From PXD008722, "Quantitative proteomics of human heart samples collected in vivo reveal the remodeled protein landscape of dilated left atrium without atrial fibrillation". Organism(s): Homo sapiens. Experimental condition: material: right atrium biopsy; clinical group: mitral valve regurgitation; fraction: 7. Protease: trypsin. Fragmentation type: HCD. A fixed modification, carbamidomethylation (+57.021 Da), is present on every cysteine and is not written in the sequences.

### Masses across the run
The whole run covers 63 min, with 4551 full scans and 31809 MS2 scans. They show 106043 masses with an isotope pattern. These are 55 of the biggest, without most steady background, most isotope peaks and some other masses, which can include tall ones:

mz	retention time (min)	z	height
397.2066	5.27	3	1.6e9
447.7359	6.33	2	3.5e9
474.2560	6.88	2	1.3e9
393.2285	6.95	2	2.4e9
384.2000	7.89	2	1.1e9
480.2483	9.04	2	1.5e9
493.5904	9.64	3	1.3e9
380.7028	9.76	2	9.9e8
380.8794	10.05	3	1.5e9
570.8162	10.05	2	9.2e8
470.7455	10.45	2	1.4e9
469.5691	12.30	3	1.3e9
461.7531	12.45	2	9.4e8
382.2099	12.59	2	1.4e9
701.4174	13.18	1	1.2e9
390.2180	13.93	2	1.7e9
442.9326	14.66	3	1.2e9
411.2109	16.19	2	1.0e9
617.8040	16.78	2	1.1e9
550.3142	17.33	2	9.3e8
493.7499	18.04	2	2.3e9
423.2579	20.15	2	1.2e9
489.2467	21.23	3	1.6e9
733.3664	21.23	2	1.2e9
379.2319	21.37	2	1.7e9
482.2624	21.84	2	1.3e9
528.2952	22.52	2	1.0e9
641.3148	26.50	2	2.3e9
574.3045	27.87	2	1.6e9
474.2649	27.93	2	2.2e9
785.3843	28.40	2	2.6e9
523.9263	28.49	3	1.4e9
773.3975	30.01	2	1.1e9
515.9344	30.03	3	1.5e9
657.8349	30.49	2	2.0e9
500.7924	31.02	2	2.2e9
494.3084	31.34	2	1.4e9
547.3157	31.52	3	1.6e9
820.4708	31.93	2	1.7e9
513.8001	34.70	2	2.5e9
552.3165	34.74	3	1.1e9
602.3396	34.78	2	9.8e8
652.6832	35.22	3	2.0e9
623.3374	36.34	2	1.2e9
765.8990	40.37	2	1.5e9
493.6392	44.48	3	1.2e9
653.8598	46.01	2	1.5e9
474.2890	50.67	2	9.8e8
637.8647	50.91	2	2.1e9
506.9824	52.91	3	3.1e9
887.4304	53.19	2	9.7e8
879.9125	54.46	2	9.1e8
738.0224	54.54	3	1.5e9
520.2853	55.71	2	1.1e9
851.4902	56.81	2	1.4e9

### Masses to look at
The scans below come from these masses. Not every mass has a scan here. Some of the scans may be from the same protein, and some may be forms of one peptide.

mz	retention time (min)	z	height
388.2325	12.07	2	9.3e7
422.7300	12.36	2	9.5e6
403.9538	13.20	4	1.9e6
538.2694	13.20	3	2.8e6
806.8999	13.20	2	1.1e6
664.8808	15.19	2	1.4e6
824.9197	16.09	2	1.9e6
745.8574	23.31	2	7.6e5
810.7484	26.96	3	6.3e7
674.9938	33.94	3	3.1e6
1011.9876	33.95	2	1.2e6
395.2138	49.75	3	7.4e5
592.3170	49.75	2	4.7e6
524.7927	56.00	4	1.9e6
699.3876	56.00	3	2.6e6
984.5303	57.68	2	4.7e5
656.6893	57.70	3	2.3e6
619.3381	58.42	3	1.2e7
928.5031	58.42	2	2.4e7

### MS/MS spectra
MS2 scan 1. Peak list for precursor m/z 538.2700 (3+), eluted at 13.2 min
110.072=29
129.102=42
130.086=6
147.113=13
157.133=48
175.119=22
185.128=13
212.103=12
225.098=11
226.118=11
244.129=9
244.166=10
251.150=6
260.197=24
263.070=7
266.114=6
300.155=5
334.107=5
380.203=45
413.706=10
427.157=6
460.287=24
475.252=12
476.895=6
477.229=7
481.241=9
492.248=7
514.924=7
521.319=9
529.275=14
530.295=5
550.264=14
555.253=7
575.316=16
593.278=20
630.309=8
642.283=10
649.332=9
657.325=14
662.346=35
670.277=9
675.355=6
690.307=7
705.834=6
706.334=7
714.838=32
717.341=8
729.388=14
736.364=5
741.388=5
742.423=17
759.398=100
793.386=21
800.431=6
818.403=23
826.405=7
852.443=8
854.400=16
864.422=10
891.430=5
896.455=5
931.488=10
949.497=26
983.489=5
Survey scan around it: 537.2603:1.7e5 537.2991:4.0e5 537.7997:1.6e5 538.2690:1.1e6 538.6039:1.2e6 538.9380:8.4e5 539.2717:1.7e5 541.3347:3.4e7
Peaks accounted for: 110.072 [immonium H] | 157.133 [a2] | 175.119 [y1] | 185.128 [b2] | 225.098 [int(SH)] | 244.129 [int(DK)] | 300.155 [b3] | 380.203 [y7++] | 427.157 [int(SDSH)] | 460.287 [y4] | 476.895 [y13+++] | 477.229 [y13+++ isotope] | 492.248 [y9++] | 575.316 [y5] | 593.278 [y11++] | 630.309 [b6] | 657.325 [y12++] | 662.346 [y6] | 705.834 [y13-H2O++] | 706.334 [y13-H2O++ isotope] | 714.838 [y13++] | 717.341 [b7] | 741.388 [y7-H2O] | 759.398 [y7] | 826.405 [a8] | 854.400 [b8] | 896.455 [y8] | 983.489 [y9]
Assignment: ALDKSDSHPSDALTR
Est. probability: 99%
Other possibilities: -
From: Very long-chain specific acyl-CoA dehydrogenase, mitochondrial (ACADVL, P49748)

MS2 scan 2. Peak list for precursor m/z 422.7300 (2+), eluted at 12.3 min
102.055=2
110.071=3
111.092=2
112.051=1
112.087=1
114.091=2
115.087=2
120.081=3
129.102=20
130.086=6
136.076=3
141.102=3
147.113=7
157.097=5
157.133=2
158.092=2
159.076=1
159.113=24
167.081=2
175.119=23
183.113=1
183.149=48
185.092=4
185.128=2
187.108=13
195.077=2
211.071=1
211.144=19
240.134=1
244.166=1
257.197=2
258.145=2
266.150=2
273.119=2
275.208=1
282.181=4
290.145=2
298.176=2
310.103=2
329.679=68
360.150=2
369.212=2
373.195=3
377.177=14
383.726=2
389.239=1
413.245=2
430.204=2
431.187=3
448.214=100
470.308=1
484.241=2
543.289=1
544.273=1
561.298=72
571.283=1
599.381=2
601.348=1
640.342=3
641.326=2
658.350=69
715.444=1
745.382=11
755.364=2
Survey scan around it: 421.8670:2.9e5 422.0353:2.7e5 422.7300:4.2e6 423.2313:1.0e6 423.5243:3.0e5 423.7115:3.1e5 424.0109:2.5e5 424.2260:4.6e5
Peaks accounted for: 112.087 [immonium R-NH3] | 157.097 [int(SP-CO)] | 157.133 [int(LA-CO)] | 158.092 [y1-NH3] | 159.076 [int(AS)] | 159.113 [a2] | 167.081 [int(SP-H2O)] | 175.119 [y1] | 183.149 [int(PL-CO)] | 185.092 [int(SP)] | 185.128 [int(LA)] | 187.108 [b2] | 211.144 [int(PL)] | 266.150 [b3-H2O] | 273.119 [y2-NH3] | 282.181 [int(PLA)] | 290.145 [y2] | 298.176 [int(SPL)] | 329.679 [y6++] | 360.150 [y3-NH3] | 369.212 [int(SPLA)] | 373.195 [y7++] | 377.177 [y3] | 430.204 [y4-H2O] | 431.187 [y4-NH3] | 448.214 [y4] | 484.241 [int(PLASD)] | 543.289 [y5-H2O] | 544.273 [y5-NH3] | 561.298 [y5] | 640.342 [y6-H2O] | 641.326 [y6-NH3] | 658.350 [y6] | 745.382 [y7]
Assignment: VSPLASDR
Est. probability: 99%
Other possibilities: -
From: RelA-associated inhibitor (PPP1R13L, Q8WUF5)

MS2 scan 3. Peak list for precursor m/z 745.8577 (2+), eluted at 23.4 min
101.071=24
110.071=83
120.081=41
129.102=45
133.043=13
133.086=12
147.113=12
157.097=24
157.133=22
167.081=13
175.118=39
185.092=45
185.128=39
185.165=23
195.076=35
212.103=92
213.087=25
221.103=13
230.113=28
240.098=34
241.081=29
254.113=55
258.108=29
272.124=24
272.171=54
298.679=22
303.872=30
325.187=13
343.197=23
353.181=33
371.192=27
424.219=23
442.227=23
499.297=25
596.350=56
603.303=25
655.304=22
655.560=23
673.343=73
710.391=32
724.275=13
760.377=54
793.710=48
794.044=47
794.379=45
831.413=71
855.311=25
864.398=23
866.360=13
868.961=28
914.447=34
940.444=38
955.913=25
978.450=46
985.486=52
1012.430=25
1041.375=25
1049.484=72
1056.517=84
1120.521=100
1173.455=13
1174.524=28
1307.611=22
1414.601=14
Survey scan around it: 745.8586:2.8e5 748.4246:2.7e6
Peaks accounted for: 101.071 [immonium Q] | 133.043 [immonium C(cam)] | 157.097 [a2] | 167.081 [b2-H2O] | 175.118 [y1] | 185.092 [b2] | 254.113 [b3-H2O] | 272.124 [b3] | 343.197 [a4] | 353.181 [b4-H2O] | 371.192 [b4] | 424.219 [b5-H2O] | 442.227 [b5] | 673.343 [y5] | 760.377 [y6] | 831.413 [y7] | 914.447 [y8-CH4SO] | 978.450 [y8] | 985.486 [y9-CH4SO] | 1049.484 [y9] | 1056.517 [y10-CH4SO] | 1120.521 [y10]
Assignment: SPSVAAM[+15.9949]ASPQLCR
Est. probability: 99%
Other possibilities: -
From: Isoform 2 of 3-mercaptopyruvate sulfurtransferase (MPST, P25325-2)

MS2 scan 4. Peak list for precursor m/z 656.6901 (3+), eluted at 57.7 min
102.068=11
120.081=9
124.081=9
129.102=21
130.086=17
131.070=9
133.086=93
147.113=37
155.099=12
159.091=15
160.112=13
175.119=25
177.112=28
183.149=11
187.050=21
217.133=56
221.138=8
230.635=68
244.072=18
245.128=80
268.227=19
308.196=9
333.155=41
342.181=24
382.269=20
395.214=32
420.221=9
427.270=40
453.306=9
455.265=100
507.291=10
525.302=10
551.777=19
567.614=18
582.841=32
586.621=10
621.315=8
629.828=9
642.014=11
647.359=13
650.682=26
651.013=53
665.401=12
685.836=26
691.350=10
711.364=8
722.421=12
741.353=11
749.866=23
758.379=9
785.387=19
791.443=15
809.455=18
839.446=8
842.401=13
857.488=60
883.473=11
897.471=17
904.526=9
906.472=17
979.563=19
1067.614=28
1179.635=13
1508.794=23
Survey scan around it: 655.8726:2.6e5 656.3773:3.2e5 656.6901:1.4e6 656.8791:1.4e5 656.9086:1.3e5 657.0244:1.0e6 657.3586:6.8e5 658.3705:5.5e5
Peaks accounted for: 175.119 [y1] | 230.635 [y3++] | 268.227 [b1] | 382.269 [b2] | 395.214 [y6++] | 453.306 [b3] | 551.777 [y9++] | 567.614 [y14+++] | 621.315 [y10-NH3++] | 629.828 [y10++] | 650.682 [precursor-H2O+++] | 651.013 [precursor-NH3+++] | 685.836 [y11-NH3++] | 749.866 [y12-NH3++] | 758.379 [y12++] | 785.387 [y13-NH3++] | 842.401 [y14-NH3++] | 897.471 [b14++] | 1179.635 [b9] | 1508.794 [b12]
Assignment: [+210.1984]-GNAQERPSETIDRER
Est. probability: 85%
Other possibilities: something unlisted, probability 15%
From: Nucleolar protein 3 (NOL3, O60936)

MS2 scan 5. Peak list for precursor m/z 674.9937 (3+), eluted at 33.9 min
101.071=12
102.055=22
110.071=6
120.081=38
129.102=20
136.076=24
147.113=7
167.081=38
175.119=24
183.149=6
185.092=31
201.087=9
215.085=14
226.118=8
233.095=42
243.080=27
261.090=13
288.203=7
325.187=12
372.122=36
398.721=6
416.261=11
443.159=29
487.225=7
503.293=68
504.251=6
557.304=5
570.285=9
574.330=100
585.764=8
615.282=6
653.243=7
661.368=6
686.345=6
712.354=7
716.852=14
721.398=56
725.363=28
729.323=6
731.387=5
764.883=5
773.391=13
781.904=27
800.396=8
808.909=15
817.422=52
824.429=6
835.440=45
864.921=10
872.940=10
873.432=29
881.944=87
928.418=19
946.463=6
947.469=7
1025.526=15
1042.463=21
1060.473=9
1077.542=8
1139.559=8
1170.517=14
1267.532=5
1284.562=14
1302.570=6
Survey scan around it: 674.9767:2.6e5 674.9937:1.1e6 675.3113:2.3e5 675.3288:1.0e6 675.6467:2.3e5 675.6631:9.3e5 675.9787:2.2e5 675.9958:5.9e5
Peaks accounted for: 101.071 [immonium Q] | 102.055 [a1] | 120.081 [immonium F] | 175.119 [y1] | 201.087 [int(EA)] | 233.095 [a2] | 243.080 [b2-H2O] | 261.090 [b2] | 288.203 [y2] | 372.122 [b3-H2O] | 416.261 [y3] | 443.159 [b4-H2O] | 487.225 [int(RTDN)] | 503.293 [y4] | 557.304 [y5-NH3] | 574.330 [y5] | 585.764 [b10-H2O++] | 716.852 [y12-NH3++] | 721.398 [y6] | 725.363 [y12++] | 773.391 [y13-NH3++] | 781.904 [y13++] | 808.909 [y14-NH3++] | 817.422 [y14++] | 835.440 [y7] | 872.940 [y15-H2O++] | 873.432 [y15-NH3++] | 881.944 [y15++] | 928.418 [b8-H2O] | 947.469 [y16++] | 1042.463 [b9-H2O] | 1060.473 [b9] | 1077.542 [y9] | 1170.517 [b10-H2O] | 1284.562 [b11-H2O] | 1302.570 [b11]
Assignment: EMEAIRTDNQNFASQLR
Est. probability: 99%
Other possibilities: -
From: Myotonin-protein kinase (DMPK, Q09013)

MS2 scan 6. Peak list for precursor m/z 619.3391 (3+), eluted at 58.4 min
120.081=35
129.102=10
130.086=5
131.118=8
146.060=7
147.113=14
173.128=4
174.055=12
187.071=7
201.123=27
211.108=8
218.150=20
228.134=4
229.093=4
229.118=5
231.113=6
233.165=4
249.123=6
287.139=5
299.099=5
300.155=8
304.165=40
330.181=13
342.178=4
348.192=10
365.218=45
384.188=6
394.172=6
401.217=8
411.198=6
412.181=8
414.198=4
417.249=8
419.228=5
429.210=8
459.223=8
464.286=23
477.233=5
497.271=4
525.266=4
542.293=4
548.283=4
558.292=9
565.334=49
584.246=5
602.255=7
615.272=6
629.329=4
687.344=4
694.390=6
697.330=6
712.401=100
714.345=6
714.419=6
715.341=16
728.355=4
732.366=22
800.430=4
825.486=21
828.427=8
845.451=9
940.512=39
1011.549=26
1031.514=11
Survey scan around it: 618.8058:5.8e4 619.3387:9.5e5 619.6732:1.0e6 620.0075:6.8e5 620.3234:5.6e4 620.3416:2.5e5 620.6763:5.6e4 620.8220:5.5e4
Peaks accounted for: 120.081 [immonium F] | 129.102 [y1-H2O] | 130.086 [y1-NH3] | 147.113 [y1] | 187.071 [int(AD)] | 201.123 [y2-NH3] | 218.150 [y2] | 228.134 [int(GGL)] | 229.093 [int(NGG)] | 229.118 [int(DI)] | 231.113 [int(FT-H2O)] | 249.123 [int(FT)] | 300.155 [int(LAD)] | 304.165 [b2] | 342.178 [int(NGGL)] | 348.192 [y3-NH3] | 365.218 [y3] | 417.249 [b3] | 419.228 [int(TVFA)] | 464.286 [y4] | 477.233 [int(DIFT)] | 497.271 [y9-H2O++] | 565.334 [y5] | 694.390 [y6-H2O] | 712.401 [y6] | 715.341 [b7-NH3] | 732.366 [b7] | 825.486 [y7] | 828.427 [b8-NH3] | 845.451 [b8] | 940.512 [y8] | 1011.549 [y9] | 1031.514 [b10]
Assignment: LW[+3.9949]ISNGGLADIFTVFAK
Est. probability: 85%
Other possibilities: something unlisted, probability 15%
From: Very long-chain specific acyl-CoA dehydrogenase, mitochondrial (ACADVL, P49748)

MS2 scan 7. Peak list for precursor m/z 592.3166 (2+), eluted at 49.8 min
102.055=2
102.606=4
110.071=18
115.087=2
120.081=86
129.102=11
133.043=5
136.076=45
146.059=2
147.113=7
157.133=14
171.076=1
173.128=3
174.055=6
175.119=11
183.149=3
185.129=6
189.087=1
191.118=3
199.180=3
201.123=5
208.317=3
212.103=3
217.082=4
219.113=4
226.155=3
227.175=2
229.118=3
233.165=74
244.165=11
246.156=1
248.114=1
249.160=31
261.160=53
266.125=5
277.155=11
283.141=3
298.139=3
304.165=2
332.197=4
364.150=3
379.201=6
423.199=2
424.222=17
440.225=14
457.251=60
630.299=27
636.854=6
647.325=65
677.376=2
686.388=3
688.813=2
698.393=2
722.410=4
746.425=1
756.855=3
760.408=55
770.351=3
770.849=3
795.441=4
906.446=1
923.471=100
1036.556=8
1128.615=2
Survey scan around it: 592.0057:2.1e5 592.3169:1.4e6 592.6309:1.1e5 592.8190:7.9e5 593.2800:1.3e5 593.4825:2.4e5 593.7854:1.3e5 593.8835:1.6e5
Peaks accounted for: 120.081 [immonium F] | 136.076 [immonium Y] | 175.119 [y1] | 212.103 [int(PN)] | 233.165 [a2] | 246.156 [y2] | 249.160 [int(LY-CO)] | 261.160 [b2] | 277.155 [int(LY)] | 283.141 [int(PNA)] | 304.165 [int(IW[+3.9949])] | 424.222 [b3] | 440.225 [y4-NH3] | 457.251 [y4] | 630.299 [y5-NH3] | 647.325 [y5] | 760.408 [y6] | 906.446 [y7-NH3] | 923.471 [y7] | 1036.556 [y8]
Assignment: FLYIW[+3.9949]PNAR
Est. probability: 90%
Other possibilities: -
From: Methylcrotonoyl-CoA carboxylase beta chain, mitochondrial (MCCC2, Q9HCC0)

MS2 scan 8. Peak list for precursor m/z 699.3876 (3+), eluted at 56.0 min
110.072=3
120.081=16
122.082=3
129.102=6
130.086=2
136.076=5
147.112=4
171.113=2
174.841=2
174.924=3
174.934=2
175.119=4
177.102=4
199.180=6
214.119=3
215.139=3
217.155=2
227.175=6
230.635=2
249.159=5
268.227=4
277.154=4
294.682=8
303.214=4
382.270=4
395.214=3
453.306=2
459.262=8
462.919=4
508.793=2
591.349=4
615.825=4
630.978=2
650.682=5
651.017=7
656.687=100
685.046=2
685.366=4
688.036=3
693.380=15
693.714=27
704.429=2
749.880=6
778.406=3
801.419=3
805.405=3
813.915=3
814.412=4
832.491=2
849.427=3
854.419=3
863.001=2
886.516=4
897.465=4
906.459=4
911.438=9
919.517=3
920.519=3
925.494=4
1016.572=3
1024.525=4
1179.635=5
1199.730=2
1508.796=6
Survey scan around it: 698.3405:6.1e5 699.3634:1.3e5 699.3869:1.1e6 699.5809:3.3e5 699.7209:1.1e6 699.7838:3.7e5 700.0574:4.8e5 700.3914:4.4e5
Against scan 4, this peptide measures about 128.09 Da heavier. Shared peaks include scan 4's b1, b2, b3, b9, b12 and b14++. Shifted by that mass, divided by the ion's charge: scan 4's y1 to 303.214 (y2 here), y3++ to 294.682 (y4++ here), y6++ to 459.262 (y7++ here), y9++ to 615.825 (y10++ here).
Peaks accounted for: 129.102 [y1-H2O] | 130.086 [y1-NH3] | 147.112 [y1] | 268.227 [b1] | 294.682 [y4++] | 303.214 [y2] | 382.270 [b2] | 453.306 [b3] | 459.262 [y7++] | 615.825 [y10++] | 693.380 [precursor-H2O+++] | 693.714 [precursor-NH3+++] | 749.880 [y12-NH3++] | 813.915 [y13-NH3++] | 814.412 [y13-NH3++ isotope] | 849.427 [y14-NH3++] | 897.465 [b14++] | 906.459 [y15-NH3++] | 1179.635 [b9] | 1508.796 [b12]
Assignment: [+210.1984]-GNAQERPSETIDRERK
Est. probability: 90%
Other possibilities: -
From: Nucleolar protein 3 (NOL3, O60936)

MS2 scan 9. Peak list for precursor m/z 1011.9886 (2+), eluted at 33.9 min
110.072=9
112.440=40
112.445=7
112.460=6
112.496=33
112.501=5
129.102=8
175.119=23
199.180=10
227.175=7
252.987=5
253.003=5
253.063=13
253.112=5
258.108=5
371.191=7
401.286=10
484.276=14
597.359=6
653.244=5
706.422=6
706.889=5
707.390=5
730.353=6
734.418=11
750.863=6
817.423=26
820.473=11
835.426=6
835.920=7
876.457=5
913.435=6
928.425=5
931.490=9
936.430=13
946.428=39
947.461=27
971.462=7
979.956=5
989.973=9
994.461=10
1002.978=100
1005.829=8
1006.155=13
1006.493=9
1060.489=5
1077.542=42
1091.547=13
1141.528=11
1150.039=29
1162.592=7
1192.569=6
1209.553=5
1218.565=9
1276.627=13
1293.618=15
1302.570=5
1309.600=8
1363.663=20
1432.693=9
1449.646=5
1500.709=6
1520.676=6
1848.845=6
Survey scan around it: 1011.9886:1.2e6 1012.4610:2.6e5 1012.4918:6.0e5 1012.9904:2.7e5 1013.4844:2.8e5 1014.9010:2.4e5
The same neutral mass as scan 5, in a different charge state and at about the same time. Shared peaks include that scan's b11, y1, y9, y14++ and y16++.
Peaks accounted for: 175.119 [y1] | 730.353 [b6] | 817.423 [y14++] | 928.425 [b8-H2O] | 946.428 [b8] | 947.461 [y16++] | 1002.978 [precursor-H2O++] | 1077.542 [y9] | 1192.569 [y10] | 1293.618 [y11] | 1302.570 [b11] | 1432.693 [y12-NH3] | 1449.646 [b12] | 1520.676 [b13] | 1848.845 [b16]
Assignment: EMEAIRTDNQNFASQLR
Est. probability: 99%
Other possibilities: -
From: Myotonin-protein kinase (DMPK, Q09013)

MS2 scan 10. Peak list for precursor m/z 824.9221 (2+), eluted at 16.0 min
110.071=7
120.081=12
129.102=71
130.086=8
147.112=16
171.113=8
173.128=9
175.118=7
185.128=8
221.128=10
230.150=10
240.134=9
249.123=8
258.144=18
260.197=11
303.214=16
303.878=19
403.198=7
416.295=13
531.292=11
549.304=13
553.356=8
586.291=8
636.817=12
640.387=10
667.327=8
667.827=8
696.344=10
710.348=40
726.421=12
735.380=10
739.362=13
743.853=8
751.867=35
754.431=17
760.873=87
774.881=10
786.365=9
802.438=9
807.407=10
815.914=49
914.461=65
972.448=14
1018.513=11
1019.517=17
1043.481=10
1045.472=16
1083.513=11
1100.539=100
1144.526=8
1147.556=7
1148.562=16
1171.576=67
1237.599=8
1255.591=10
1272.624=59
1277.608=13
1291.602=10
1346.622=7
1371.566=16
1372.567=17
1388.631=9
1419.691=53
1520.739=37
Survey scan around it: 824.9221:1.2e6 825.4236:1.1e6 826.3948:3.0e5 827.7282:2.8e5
Peaks accounted for: 110.071 [immonium H] | 120.081 [immonium F] | 129.102 [y1-H2O] | 130.086 [y1-NH3] | 147.112 [y1] | 221.128 [int(TF-CO)] | 230.150 [b2] | 249.123 [int(TF)] | 303.214 [y2] | 416.295 [y3] | 531.292 [b5-H2O] | 549.304 [b5] | 553.356 [y4] | 586.291 [y9++] | 636.817 [y10++] | 640.387 [y5] | 710.348 [y11++] | 735.380 [b6] | 751.867 [b12++] | 754.431 [y6] | 760.873 [y12++] | 815.914 [precursor-H2O++] | 914.461 [y7] | 1083.513 [y8-NH3] | 1100.539 [y8] | 1171.576 [y9] | 1255.591 [y10-NH3] | 1272.624 [y10] | 1346.622 [b11] | 1419.691 [y11] | 1520.739 [y12]
Assignment: KTFTAWCNSHLRK
Est. probability: 99%
Other possibilities: -
From: Alpha-actinin-2 (ACTN2, P35609) (or a close relative)
Another precursor seems to contribute: VASLEESEGNKQDLK, charge 2, m/z 823.92; its peaks: 171.113 [b2] | 258.144 [b3] | 260.197 [y2] | 802.438 [y7] | 1018.513 [y9] | 1147.556 [y10]

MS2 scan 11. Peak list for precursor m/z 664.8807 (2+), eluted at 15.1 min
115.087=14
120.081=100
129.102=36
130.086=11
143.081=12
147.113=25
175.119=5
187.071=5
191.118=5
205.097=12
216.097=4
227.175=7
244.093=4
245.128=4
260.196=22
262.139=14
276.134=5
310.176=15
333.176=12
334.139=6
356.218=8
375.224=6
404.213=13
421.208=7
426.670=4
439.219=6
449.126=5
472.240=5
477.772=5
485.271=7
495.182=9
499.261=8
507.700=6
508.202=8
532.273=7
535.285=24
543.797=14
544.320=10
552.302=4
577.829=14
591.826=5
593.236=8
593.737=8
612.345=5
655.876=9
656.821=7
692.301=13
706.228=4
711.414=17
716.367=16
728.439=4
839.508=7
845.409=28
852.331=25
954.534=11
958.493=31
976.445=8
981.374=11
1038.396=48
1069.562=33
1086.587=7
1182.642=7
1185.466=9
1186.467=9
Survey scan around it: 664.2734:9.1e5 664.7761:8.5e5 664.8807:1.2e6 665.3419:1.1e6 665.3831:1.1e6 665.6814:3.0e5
Peaks accounted for: 129.102 [y1-H2O] | 130.086 [y1-NH3] | 147.113 [y1] | 260.196 [y2] | 375.224 [y3] | 472.240 [y4-H2O] | 477.772 [b8++] | 499.261 [b4] | 535.285 [b9++] | 591.826 [b10++] | 612.345 [b5] | 655.876 [precursor-H2O++] | 711.414 [b6] | 839.508 [b7] | 954.534 [b8] | 1069.562 [b9] | 1182.642 [b10]
Assignment: VRQDLVKDDIK
Est. probability: 99%
Other possibilities: -
From: Pyruvate dehydrogenase protein X component, mitochondrial (PDHX, O00330)

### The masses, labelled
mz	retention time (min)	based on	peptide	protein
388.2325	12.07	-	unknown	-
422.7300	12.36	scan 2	VSPLASDR	PPP1R13L
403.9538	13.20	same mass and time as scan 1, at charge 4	ALDKSDSHPSDALTR	ACADVL
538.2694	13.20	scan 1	ALDKSDSHPSDALTR	ACADVL
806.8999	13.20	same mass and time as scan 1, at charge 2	ALDKSDSHPSDALTR	ACADVL
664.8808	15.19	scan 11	VRQDLVKDDIK	PDHX
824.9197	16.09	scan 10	KTFTAWCNSHLRK	ACTN2 (or a close relative)
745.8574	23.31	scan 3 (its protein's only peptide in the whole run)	SPSVAAM[+15.9949]ASPQLCR	MPST (rests on one peptide)
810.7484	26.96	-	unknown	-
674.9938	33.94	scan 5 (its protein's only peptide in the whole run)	EMEAIRTDNQNFASQLR	DMPK (rests on one peptide)
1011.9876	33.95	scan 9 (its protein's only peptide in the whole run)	EMEAIRTDNQNFASQLR	DMPK (rests on one peptide)
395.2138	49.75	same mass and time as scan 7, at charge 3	FLYIW[+3.9949]PNAR	MCCC2
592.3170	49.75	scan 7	FLYIW[+3.9949]PNAR	MCCC2
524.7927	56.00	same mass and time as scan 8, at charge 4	[+210.1984]-GNAQERPSETIDRERK	NOL3
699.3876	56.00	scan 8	[+210.1984]-GNAQERPSETIDRERK	NOL3
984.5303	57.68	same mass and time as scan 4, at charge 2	[+210.1984]-GNAQERPSETIDRER	NOL3
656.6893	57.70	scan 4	[+210.1984]-GNAQERPSETIDRER	NOL3
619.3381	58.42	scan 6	LW[+3.9949]ISNGGLADIFTVFAK	ACADVL
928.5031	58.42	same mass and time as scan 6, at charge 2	LW[+3.9949]ISNGGLADIFTVFAK	ACADVL

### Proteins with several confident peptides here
- Scans 1 and 6: 2 peptides of Very long-chain specific acyl-CoA dehydrogenase, mitochondrial (ACADVL, P49748). These scans cover residues 48-62 and 248-264 of its 655 residues.
- Scans 4 and 8: 2 peptides of Nucleolar protein 3 (NOL3, O60936). These scans cover residues 2-17 of its 208 residues.